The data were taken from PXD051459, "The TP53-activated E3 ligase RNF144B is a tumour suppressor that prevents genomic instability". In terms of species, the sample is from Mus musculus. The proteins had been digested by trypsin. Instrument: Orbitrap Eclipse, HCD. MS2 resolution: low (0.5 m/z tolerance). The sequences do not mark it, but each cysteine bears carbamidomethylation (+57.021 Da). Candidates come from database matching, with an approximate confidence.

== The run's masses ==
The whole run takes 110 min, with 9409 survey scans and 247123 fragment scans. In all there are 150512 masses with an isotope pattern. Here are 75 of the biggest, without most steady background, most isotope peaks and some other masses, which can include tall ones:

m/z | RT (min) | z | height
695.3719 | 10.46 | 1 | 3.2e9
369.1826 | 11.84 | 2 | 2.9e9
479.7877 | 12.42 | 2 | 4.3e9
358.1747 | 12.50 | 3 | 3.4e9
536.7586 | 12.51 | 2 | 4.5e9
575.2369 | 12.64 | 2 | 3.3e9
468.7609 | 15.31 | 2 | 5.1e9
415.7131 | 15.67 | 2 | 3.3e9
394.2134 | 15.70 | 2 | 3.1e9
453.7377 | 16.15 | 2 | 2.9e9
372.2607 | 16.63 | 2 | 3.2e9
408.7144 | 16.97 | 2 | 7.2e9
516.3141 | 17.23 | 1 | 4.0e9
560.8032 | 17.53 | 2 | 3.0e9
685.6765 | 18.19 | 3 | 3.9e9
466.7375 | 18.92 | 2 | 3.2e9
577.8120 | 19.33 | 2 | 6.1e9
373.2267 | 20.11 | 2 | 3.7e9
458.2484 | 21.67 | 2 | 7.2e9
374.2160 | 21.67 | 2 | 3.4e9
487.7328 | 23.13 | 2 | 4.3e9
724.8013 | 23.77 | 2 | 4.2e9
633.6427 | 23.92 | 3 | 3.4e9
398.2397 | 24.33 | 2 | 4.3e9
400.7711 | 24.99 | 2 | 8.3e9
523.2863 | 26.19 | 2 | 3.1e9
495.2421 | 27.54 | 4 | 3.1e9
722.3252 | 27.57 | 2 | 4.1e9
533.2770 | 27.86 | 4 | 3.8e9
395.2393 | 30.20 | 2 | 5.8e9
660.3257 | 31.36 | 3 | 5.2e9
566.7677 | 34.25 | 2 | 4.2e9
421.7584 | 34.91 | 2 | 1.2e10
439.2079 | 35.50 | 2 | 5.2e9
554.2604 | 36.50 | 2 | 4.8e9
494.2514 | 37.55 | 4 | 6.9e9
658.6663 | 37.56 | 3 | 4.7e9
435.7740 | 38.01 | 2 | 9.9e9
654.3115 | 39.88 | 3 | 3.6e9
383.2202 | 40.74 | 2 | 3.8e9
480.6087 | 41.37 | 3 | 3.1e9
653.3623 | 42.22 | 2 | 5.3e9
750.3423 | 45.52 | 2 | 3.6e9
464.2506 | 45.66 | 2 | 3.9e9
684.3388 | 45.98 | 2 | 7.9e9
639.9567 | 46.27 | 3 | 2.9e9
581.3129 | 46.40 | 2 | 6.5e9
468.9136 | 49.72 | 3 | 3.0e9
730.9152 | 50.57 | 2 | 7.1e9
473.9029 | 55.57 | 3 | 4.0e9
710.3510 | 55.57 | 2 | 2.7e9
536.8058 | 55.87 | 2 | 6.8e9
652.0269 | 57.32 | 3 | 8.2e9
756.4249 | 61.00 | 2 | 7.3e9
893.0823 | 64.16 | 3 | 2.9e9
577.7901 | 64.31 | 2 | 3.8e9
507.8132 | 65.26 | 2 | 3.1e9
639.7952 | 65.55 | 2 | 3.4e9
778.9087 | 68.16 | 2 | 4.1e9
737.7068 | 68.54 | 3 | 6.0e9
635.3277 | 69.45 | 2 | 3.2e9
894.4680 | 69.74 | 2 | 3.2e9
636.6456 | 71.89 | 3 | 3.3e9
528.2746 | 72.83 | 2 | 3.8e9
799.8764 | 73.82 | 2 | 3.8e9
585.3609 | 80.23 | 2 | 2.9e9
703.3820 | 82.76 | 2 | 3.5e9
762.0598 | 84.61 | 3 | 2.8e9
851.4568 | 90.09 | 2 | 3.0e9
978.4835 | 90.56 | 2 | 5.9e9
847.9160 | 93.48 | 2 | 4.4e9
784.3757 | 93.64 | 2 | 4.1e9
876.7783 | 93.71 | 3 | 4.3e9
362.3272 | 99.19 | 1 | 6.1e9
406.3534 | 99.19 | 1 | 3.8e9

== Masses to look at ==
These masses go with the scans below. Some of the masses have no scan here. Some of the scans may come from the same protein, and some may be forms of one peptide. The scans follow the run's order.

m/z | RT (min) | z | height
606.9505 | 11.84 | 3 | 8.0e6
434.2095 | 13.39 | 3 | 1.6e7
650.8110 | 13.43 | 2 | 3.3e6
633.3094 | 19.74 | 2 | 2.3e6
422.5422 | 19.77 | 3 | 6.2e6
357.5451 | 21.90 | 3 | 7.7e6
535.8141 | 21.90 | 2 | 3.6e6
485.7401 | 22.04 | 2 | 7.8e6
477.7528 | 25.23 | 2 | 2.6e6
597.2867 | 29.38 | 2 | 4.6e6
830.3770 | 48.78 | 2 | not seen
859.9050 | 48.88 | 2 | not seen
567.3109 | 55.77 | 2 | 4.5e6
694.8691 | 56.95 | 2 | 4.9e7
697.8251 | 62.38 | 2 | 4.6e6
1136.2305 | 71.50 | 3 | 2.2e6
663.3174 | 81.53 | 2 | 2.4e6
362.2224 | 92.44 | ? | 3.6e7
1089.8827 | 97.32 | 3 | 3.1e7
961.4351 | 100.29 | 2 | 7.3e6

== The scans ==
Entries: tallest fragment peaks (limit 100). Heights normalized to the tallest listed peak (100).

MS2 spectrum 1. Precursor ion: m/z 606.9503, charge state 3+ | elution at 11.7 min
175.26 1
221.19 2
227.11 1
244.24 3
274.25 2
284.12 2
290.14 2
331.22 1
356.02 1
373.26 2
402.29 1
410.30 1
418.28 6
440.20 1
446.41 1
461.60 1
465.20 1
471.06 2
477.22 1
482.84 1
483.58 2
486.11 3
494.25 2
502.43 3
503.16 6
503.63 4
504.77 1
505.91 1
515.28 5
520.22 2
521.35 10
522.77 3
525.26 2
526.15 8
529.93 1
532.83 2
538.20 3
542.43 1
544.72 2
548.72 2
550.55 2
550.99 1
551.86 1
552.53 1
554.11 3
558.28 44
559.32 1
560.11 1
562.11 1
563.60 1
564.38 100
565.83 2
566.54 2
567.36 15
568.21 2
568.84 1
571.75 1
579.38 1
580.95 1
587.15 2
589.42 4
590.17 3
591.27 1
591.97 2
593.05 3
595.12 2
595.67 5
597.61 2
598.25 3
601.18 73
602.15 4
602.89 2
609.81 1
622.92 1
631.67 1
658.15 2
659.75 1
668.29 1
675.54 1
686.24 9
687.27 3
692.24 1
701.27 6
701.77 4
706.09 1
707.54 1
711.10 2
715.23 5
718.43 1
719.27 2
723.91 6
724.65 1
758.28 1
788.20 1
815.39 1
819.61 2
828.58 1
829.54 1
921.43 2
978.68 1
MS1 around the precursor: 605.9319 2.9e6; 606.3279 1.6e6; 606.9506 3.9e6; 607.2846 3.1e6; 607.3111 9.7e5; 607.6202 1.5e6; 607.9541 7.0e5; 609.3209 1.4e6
Marked peaks:
y3 +RDK 418.28
y8^2 567.36
y11^2 +PSE 723.91
y13^3 +SR 564.38
b3 +ESR 373.26
b6 +PSE 686.24
y4-H2O 515.28
p-H2O^3 601.18
b6 isotope 687.27
Candidate: ESRPSEEREWDRDK (0.99)
From: Eukaryotic translation initiation factor 3 subunit A (Eif3a, P23116)

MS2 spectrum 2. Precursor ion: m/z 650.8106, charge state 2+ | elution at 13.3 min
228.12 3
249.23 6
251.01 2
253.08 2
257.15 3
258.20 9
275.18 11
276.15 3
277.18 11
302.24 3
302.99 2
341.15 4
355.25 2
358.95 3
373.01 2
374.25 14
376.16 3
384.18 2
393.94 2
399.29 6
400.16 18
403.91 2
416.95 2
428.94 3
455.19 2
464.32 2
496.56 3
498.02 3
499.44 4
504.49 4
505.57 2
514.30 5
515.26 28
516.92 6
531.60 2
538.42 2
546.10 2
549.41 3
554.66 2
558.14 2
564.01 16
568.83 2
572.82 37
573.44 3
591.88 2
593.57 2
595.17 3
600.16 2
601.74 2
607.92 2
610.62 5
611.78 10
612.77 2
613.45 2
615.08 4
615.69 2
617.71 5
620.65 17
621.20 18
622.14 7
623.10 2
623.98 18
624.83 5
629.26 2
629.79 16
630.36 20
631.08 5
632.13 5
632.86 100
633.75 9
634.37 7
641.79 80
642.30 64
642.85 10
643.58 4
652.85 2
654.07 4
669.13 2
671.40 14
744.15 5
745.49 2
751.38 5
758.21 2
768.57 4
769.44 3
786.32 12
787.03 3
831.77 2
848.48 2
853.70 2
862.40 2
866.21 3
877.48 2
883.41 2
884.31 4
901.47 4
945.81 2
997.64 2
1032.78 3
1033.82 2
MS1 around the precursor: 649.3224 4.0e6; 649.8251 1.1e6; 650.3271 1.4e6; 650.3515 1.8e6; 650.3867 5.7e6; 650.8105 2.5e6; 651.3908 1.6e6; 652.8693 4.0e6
Marked peaks:
y5 671.40
y7 +DD 901.47
y10^2 +GAD 572.82
b4 400.16
b5^2 +D 258.20
b6 +D 630.36
y7-H2O 883.41
a3 257.15
y4 or b5 515.26
b10^2 or y10-H2O^2 564.01
y6 or b7 786.32
p-H2O^2 641.79
Candidate: RGADDDRGPWR (0.90)
From: Eukaryotic translation initiation factor 3 subunit A (Eif3a, P23116)

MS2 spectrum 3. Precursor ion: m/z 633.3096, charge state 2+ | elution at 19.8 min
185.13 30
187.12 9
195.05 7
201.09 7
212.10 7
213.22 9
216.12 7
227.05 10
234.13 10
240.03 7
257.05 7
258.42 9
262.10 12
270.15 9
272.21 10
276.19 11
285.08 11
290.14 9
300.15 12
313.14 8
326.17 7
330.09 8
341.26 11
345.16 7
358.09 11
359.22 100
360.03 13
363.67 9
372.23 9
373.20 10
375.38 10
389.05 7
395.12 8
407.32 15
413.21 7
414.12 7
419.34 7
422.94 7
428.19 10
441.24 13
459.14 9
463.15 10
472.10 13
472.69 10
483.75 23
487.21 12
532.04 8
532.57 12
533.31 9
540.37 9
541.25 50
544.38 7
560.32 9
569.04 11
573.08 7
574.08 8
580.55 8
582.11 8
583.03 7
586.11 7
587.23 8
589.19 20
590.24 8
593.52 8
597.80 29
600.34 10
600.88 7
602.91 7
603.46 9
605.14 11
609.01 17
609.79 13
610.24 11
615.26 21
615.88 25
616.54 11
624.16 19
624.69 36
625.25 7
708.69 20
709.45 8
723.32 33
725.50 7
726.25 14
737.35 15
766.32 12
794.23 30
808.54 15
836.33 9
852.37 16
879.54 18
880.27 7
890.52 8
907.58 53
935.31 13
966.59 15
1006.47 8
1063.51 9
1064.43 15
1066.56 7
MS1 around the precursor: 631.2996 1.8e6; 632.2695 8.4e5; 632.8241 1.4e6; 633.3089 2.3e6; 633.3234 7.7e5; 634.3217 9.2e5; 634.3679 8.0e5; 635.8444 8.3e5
Marked peaks:
y2 +DK 262.10
y3 +P 359.22
y4 +L 472.10
y6 +QH 737.35
y7 +D 852.37
y8 +N 966.59
y8^2 483.75
y9^2 +D 541.25
y10^2 +L 597.80
b2 +AL 185.13
b3 +D 300.15
b4 +N 414.12
b7 +DQH 794.23
b8 +L 907.58
a3 272.21
p-H2O^2 624.69
y3 isotope 360.03
Candidate: ALDNDQHLPDK (0.99)
From: E3 ubiquitin-protein ligase RNF213 (Rnf213, E9Q555)

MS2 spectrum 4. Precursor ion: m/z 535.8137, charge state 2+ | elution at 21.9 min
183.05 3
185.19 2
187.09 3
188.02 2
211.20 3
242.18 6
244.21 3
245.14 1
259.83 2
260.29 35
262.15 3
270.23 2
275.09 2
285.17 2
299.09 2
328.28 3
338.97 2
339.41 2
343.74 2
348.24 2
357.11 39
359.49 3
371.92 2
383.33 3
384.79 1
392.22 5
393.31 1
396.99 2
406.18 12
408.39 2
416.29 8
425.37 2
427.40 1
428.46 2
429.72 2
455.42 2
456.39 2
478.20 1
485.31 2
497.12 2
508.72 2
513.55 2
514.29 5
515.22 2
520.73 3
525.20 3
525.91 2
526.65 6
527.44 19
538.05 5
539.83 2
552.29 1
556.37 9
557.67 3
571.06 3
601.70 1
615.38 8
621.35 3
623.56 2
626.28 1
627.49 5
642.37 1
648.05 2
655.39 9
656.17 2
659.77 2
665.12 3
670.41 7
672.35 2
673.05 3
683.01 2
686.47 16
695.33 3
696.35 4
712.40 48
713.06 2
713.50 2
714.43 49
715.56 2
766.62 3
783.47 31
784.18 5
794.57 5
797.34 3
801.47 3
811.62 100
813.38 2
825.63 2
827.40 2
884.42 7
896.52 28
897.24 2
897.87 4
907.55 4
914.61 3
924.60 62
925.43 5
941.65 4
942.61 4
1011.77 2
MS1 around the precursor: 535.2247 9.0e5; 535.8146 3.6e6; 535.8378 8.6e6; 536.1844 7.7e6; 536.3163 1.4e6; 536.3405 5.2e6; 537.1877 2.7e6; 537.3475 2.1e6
Marked peaks:
y2 +LK 260.29
y6 686.47
y7 +D 801.47
b4 514.29
b5 +T 615.38
b6 +V 714.43
b7 +P 811.62
b7^2 406.18
b8 +L 924.60
b6-H2O 696.35
b8-NH3 907.55
a8 896.52
y3 or a3 357.11
a7 or y7-H2O 783.47
b4 isotope 515.22
b6 isotope 715.56
b8 isotope 925.43
Candidate: LRDETVPLK (0.99)
From: E3 ubiquitin-protein ligase RNF213 (Rnf213, E9Q555)

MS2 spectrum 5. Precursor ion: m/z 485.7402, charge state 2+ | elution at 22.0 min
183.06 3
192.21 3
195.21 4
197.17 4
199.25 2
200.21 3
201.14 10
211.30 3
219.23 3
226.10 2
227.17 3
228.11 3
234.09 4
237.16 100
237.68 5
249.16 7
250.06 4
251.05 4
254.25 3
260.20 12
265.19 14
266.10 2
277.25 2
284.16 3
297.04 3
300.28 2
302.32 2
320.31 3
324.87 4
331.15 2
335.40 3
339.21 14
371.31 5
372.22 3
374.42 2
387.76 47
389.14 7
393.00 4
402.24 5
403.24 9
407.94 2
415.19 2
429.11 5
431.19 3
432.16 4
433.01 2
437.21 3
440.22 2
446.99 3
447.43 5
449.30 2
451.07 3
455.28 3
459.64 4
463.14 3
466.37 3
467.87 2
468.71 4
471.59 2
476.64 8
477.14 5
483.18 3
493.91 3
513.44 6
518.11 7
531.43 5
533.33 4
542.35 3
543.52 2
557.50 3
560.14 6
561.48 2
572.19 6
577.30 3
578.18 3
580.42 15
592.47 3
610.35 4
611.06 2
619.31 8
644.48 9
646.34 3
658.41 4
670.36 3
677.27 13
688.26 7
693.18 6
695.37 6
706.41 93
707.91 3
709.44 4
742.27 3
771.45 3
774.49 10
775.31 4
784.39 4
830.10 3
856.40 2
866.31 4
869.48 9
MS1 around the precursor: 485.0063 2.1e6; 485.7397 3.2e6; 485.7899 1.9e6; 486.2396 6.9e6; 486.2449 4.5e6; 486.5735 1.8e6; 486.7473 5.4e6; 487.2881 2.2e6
Marked peaks:
y2 +LK 260.20
y5 +TEE 619.31
y6 +S 706.41
y7 +Y 869.48
b2 +TY 265.19
a2 237.16
Candidate: TYSTEELK (0.99)
From: E3 ubiquitin-protein ligase RNF213 (Rnf213, E9Q555)

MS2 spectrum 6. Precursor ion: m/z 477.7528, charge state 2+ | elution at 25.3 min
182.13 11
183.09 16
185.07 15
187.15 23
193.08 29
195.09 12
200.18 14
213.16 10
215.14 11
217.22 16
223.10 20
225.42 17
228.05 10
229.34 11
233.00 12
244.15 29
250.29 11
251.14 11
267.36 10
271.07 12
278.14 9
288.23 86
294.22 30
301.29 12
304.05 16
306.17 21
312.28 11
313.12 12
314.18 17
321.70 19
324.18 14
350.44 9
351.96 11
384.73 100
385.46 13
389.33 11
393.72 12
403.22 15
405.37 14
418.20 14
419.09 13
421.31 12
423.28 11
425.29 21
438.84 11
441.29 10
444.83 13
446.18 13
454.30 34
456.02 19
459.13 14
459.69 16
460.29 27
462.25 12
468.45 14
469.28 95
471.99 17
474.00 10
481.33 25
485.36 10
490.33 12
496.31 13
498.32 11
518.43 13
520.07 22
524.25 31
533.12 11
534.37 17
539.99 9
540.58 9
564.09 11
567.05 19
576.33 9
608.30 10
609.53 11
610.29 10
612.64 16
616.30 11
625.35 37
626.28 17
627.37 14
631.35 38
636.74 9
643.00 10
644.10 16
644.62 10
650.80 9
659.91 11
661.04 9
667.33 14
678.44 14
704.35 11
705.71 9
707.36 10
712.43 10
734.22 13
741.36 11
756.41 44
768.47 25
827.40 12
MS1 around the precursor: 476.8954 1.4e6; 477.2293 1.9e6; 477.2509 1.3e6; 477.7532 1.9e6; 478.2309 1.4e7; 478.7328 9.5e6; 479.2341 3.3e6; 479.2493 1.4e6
Marked peaks:
y2 +LR 288.23
y3 +D 403.22
y4 +D 518.43
y5 +I 631.35
y6 +H 768.47
y6^2 384.73
b2 +SV 187.15
b3 +H 324.18
b6 +IDD 667.33
b3-H2O 306.17
Candidate: SVHIDDLR (0.95)
From: E3 ubiquitin-protein ligase RNF213 (Rnf213, E9Q555)

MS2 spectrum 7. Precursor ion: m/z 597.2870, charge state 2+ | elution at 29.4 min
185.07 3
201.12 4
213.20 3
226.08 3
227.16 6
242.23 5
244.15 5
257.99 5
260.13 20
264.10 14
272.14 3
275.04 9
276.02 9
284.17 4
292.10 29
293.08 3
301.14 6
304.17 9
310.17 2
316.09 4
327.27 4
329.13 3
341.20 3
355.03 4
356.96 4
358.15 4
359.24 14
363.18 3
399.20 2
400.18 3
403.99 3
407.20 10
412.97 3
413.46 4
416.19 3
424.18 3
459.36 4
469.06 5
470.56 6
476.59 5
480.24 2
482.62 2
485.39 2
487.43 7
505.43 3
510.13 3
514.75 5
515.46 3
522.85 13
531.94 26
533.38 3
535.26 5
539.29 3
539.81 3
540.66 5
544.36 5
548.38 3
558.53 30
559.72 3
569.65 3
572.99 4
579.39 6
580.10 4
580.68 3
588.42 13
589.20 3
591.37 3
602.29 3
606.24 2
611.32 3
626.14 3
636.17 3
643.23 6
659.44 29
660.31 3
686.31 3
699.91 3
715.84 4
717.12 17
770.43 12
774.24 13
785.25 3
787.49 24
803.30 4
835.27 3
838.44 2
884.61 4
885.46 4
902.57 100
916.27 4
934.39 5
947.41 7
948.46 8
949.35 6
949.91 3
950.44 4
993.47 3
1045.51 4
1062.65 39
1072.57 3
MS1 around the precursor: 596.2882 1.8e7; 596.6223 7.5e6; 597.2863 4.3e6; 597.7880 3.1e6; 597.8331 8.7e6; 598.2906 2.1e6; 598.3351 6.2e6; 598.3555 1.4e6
Marked peaks:
y2 +LK 260.13
y3 +V 359.24
y4 +Q 487.43
y5 +A 558.53
y6 +T 659.44
y7 +Q 787.49
y8 +D 902.57
y9 +C 1062.65
y9^2 531.94
b2 +MC 292.10
b3 +D 407.20
b4 +Q 535.26
b5 +T 636.17
b7 +AQ 835.27
b8 +V 934.39
y2-H2O 242.23
y7-NH3 770.43
y8-H2O 884.61
y9-NH3 1045.51
y9-H2O^2 522.85
a2 264.10
p-H2O^2 588.42
y5 isotope 559.72
y6 isotope 660.31
Candidate: MCDQTAQVLK (0.99)
From: E3 ubiquitin-protein ligase RNF213 (Rnf213, E9Q555)

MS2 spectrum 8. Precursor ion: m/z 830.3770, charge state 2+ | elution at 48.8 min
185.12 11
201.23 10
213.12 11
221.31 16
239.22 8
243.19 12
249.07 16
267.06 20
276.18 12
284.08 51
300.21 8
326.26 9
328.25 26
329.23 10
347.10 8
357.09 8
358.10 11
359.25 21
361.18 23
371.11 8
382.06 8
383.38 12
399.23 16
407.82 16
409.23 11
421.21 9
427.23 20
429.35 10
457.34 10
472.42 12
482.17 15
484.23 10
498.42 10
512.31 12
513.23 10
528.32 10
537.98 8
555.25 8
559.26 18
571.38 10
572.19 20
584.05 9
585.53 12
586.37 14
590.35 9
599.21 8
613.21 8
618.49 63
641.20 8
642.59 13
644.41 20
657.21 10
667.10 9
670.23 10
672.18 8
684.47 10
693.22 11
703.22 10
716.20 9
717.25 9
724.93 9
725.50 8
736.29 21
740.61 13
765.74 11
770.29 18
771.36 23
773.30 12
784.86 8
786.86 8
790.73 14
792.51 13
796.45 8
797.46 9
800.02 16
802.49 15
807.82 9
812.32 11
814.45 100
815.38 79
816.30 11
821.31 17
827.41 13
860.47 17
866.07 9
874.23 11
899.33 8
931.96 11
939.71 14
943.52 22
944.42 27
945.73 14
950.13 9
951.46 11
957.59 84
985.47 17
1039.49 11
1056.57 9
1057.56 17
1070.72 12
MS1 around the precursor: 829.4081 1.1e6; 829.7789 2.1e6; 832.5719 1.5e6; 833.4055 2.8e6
Marked peaks:
y5 672.18
y6 +T 773.30
y7 +S 860.47
y8 +P 957.59
y9 +I 1070.72
b2 +EH 267.06
b3 +C 427.23
b4 +Y 590.35
b5 +I 703.22
b2-H2O 249.07
b3-H2O 409.23
b4-H2O 572.19
a2 239.22
a3 399.23
Candidate: EHCYIPSTFSQYK (0.99)
From: E3 ubiquitin-protein ligase RNF213 (Rnf213, E9Q555)

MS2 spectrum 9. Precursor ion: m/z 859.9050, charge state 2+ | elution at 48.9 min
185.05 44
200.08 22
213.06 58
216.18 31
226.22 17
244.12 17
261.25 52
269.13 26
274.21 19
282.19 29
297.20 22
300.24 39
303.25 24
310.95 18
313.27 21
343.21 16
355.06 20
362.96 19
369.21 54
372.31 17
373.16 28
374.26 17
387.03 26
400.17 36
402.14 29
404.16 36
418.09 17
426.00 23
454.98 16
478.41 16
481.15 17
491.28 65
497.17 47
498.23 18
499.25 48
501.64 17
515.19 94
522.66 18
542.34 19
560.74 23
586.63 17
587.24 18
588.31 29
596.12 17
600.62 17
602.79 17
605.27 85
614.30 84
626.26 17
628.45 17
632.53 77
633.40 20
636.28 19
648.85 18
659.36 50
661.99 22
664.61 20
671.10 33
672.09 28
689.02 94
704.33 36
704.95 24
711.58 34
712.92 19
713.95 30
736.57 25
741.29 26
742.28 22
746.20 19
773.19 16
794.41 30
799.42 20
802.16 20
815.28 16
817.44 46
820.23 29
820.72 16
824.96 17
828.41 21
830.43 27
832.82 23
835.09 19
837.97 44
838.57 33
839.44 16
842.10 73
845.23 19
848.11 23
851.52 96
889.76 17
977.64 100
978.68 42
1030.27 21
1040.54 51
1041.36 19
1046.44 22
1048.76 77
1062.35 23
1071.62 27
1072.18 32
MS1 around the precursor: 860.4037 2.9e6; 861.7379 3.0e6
Marked peaks:
y2 +NK 261.25
y4 +TE 491.28
y5 +N 605.27
y6 +V 704.33
y7 +I 817.44
y8 +C 977.64
y11^2 +VGA 602.79
b2 +DP 213.06
b3 +S 300.24
b4 +S 387.03
b5 +Q 515.19
b6 +V 614.30
y2-NH3 244.12
y3-NH3 373.16
y5-NH3 588.31
y7-H2O 799.42
b3-H2O 282.19
b4-H2O 369.21
b5-H2O 497.17
a2 185.05
y8 isotope 978.68
Candidate: DPSSQVGACIVNTENK (0.99)
From: Deoxycytidylate deaminase (Dctd, Q8K2D6)

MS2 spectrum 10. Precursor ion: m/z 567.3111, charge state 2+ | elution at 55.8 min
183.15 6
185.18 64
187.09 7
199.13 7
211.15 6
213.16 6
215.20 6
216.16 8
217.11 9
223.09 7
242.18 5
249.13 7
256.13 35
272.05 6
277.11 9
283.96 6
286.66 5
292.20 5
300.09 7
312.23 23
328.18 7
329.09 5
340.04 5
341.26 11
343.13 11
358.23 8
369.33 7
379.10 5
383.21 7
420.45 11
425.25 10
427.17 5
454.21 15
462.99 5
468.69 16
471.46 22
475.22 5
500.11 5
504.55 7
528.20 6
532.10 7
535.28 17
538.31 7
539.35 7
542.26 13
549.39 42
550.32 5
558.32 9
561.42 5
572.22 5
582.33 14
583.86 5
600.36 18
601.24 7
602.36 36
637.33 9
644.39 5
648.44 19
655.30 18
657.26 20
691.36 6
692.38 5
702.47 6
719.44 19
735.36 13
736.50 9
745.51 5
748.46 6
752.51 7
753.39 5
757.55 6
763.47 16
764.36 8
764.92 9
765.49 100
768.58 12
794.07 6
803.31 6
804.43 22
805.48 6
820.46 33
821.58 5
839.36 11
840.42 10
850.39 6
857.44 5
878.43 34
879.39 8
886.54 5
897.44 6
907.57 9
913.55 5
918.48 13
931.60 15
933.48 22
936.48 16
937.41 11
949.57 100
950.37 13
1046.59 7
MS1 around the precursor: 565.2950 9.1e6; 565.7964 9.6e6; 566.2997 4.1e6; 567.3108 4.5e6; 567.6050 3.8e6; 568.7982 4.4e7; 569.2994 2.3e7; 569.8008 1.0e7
Marked peaks:
y3 +APR 343.13
y4 +Q 471.46
y5 +M 602.36
y6 +Y 765.49
y7 +I 878.43
y8 +A 949.57
b2 +AL 185.18
b3 +A 256.13
b4 +I 369.33
y4-NH3 454.21
y6-NH3 748.46
a4 341.26
p-H2O^2 558.32
y7 isotope 879.39
Candidate: ALAIYMQAPR (0.99)
From: E3 ubiquitin-protein ligase RNF213 (Rnf213, E9Q555)

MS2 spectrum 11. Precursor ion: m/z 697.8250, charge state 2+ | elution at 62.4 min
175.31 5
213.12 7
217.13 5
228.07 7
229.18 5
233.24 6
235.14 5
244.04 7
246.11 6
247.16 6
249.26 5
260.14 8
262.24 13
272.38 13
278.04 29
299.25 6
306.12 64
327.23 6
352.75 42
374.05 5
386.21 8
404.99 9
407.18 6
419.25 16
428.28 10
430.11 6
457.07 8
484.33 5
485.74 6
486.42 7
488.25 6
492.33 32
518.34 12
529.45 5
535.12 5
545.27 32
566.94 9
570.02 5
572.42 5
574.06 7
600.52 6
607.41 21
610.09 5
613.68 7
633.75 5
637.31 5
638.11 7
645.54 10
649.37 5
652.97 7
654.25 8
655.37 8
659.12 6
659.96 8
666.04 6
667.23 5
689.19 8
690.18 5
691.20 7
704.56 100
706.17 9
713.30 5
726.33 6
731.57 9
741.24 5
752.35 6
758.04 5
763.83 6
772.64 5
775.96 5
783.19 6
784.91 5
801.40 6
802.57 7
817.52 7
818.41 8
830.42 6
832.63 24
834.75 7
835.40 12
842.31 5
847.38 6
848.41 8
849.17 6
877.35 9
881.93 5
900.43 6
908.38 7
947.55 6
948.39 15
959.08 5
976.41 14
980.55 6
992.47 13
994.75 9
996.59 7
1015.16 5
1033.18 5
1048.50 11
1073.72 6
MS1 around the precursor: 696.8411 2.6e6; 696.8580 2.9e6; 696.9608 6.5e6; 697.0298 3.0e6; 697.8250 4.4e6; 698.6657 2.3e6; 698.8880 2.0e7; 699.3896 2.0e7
Marked peaks:
y2 +PR 272.38
y3 +F 419.25
y4 +V 518.34
y5 +W 704.56
y5^2 352.75
y6 +Q 832.63
y7 +C 992.47
y8^2 +P 545.27
b3 +(pyro)-QGH 306.12
b6 +PCQ 691.20
b7 +W 877.35
b8 +V 976.41
b4-NH3 386.21
a3 278.04
a8 948.39
Candidate: (pyro)-QGHPCQWVFPR (0.99)
From: E3 ubiquitin-protein ligase RNF213 (Rnf213, E9Q555)

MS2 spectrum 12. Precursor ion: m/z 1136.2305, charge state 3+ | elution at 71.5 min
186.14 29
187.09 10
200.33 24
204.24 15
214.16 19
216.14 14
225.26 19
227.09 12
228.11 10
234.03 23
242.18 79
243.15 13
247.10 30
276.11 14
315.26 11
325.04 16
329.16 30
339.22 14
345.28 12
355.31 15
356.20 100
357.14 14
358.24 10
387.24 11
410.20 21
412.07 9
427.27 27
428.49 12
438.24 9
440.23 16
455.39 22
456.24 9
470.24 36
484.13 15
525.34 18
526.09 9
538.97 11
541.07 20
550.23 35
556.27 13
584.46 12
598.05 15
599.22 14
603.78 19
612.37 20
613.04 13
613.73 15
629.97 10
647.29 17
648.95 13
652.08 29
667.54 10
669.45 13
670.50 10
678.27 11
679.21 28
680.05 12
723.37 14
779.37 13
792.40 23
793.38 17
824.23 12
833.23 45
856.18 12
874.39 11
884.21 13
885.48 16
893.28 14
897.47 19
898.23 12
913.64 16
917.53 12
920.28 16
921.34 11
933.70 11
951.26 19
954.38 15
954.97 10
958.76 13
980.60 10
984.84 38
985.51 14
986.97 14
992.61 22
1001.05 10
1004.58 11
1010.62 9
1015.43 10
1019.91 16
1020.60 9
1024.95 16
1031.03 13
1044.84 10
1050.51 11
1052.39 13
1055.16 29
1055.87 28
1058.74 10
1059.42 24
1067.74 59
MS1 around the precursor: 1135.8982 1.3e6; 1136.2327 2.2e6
Marked peaks:
y5 550.23
y7 +IE 792.40
y9 +ME 1052.39
y14^2 833.23
y16^2 +DK 954.38
y18^2 +PE 1067.74
b2 +LQ 242.18
b3 +N 356.20
b5 +VT 556.27
b6 +I 669.45
b16^2 920.28
y2-H2O 216.14
b4-NH3 438.24
a2 214.16
b17^2 or y25^3 984.84
b3 isotope 357.14
Candidate: LQNVTISQLFKPEDKPEQEEMEIETSQSK at M+1 (0.98)
From: E3 ubiquitin-protein ligase RNF213 (Rnf213, E9Q555)

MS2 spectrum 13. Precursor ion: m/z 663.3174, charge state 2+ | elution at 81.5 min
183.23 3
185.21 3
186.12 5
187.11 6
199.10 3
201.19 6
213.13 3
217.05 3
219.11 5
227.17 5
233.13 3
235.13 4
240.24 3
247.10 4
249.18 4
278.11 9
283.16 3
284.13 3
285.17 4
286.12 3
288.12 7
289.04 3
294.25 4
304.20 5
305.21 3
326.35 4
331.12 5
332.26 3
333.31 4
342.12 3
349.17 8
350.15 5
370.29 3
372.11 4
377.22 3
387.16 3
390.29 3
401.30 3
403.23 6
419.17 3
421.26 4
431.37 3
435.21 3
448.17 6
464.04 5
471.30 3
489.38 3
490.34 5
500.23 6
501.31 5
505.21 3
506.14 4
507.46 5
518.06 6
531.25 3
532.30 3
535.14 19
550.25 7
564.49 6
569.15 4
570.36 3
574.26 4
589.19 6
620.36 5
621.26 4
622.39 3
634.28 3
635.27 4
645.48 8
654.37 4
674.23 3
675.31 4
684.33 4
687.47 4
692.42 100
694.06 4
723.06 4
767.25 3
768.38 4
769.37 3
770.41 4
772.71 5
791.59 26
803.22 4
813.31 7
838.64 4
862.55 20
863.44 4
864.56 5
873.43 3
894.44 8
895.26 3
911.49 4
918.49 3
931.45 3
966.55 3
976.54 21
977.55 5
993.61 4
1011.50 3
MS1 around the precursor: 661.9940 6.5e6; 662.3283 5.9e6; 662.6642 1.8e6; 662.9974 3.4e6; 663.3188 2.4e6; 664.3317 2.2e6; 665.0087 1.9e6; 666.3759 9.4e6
Marked peaks:
y3 +SWR 448.17
y5 +PF 692.42
y6 +V 791.59
y7 +A 862.55
y8 +N 976.54
b2 +DA 187.11
b5 +YNA 535.14
b6 +V 634.28
y5-NH3 675.31
y7 isotope 863.44
y8 isotope 977.55
Candidate: DAYNAVPFSWR (0.99)
From: E3 ubiquitin-protein ligase RNF213 (Rnf213, E9Q555)

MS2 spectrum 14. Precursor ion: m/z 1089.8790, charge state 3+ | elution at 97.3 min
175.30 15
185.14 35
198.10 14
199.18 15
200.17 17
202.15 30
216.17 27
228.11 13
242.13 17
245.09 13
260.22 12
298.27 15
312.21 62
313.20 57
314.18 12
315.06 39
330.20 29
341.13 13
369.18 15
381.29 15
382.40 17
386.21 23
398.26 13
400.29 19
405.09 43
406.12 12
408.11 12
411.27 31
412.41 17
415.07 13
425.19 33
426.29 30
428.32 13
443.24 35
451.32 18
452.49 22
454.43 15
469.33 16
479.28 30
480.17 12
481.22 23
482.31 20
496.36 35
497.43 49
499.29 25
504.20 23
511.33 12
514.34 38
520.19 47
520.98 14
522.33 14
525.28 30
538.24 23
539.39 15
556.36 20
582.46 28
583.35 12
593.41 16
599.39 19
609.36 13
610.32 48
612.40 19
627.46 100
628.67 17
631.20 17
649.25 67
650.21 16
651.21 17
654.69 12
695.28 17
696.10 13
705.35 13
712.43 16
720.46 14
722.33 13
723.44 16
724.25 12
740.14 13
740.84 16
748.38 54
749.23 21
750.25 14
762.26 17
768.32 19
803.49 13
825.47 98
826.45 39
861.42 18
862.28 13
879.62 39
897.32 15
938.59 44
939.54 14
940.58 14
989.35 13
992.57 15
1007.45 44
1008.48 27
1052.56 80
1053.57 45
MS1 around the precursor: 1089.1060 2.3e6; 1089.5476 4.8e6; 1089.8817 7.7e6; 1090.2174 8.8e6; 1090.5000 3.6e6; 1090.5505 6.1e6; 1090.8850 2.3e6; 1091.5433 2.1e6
Marked peaks:
y1 +R 175.30
y2 +H 312.21
y3 +V 411.27
y4 +N 525.28
y7 +GNE 825.47
y8 +L 938.59
y9 +N(deam) 1053.57
b2 +AL 185.14
b4 +QS 400.29
b5 +N 514.34
b6-H2O 609.36
b6-NH3 610.32
b7-NH3 723.44
b6 or y16^3 627.46
y7 isotope 826.45
y8 isotope 939.54
Candidate: ALQSNILPFCDEVMQLLLEN(deam)LGNENVHR (0.40) / ALQSNILPFCDEVMQLLLENLGN(deam)ENVHR (0.25) / ALQSNILPFCDEVMQLLLENLGNENVHR at M+1 (0.15) / anything else (0.20)
From: Importin subunit beta-1 (Kpnb1, P70168)

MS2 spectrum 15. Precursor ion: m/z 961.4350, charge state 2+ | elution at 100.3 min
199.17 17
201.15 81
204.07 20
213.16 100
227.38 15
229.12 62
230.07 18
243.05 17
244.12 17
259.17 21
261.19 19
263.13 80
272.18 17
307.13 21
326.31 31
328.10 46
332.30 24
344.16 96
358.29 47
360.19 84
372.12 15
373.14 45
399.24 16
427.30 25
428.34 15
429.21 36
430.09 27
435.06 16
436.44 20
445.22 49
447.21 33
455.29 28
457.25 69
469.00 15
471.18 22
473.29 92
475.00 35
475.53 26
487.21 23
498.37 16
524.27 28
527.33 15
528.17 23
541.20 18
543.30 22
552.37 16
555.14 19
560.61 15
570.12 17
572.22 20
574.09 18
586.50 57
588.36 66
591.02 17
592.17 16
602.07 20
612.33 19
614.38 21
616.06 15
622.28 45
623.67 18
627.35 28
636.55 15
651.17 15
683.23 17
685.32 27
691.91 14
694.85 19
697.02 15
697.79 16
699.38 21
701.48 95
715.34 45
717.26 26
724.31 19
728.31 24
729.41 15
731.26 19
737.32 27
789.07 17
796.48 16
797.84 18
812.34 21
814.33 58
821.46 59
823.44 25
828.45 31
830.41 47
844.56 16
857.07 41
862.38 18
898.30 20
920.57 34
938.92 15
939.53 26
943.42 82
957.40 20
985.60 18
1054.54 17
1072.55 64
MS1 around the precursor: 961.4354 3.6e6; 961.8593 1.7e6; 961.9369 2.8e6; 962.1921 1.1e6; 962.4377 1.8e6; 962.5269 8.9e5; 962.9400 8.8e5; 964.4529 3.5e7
Marked peaks:
y2 +IM 263.13
y5 +PDF 622.28
y6 +D 737.32
b2 +DI 229.12
b3 +D 344.16
b4 +I 457.25
b7 +EDL 814.33
b8 +E 943.42
b9 +E 1072.55
b6-H2O 683.23
b7-H2O 796.48
a2 201.15
a4 429.21
Candidate: DIDIEDLEELDPDFIM (0.99)
From: Eukaryotic translation initiation factor 3 subunit A (Eif3a, P23116)

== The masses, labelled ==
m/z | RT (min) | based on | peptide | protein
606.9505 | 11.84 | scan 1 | ESRPSEEREWDRDK | Eif3a
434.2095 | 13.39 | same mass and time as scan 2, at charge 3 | RGADDDRGPWR | Eif3a
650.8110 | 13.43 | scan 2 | RGADDDRGPWR | Eif3a
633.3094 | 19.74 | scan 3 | ALDNDQHLPDK | Rnf213
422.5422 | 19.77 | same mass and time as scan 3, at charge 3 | ALDNDQHLPDK | Rnf213
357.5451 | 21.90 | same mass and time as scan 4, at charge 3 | LRDETVPLK | Rnf213
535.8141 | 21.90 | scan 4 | LRDETVPLK | Rnf213
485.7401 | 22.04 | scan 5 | TYSTEELK | Rnf213
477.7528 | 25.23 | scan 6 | SVHIDDLR | Rnf213
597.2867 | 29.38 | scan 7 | MCDQTAQVLK | Rnf213
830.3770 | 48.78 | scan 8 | EHCYIPSTFSQYK | Rnf213
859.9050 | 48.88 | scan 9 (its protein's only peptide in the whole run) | DPSSQVGACIVNTENK | Dctd (rests on one peptide)
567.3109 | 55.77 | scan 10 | ALAIYMQAPR | Rnf213
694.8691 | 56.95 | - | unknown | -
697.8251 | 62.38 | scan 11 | (pyro)-QGHPCQWVFPR | Rnf213
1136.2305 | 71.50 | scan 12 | LQNVTISQLFKPEDKPEQEEMEIETSQSK at M+1 | Rnf213
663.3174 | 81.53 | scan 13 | DAYNAVPFSWR | Rnf213
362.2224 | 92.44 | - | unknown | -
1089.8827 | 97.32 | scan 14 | ALQSNILPFCDEVMQLLLEN(deam)LGNENVHR (modification uncertain) | Kpnb1
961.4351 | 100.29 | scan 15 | DIDIEDLEELDPDFIM | Eif3a

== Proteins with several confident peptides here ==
- Scans 1, 2 and 15: 3 peptides of Eukaryotic translation initiation factor 3 subunit A (Eif3a, P23116). These scans cover residues 655-670, 1101-1111 and 1155-1168 of its 1344 residues.
- Scans 3, 4, 5, 6, 7, 8, 10, 11, 12 and 13: 10 peptides of E3 ubiquitin-protein ligase RNF213 (Rnf213, E9Q555). These scans cover residues 1461-1471, 1542-1549, 1806-1815, 1897-1909, 1975-1983, 3398-3405, 3417-3445, 3650-3660, 4247-4257 and 4999-5008 of its 5148 residues.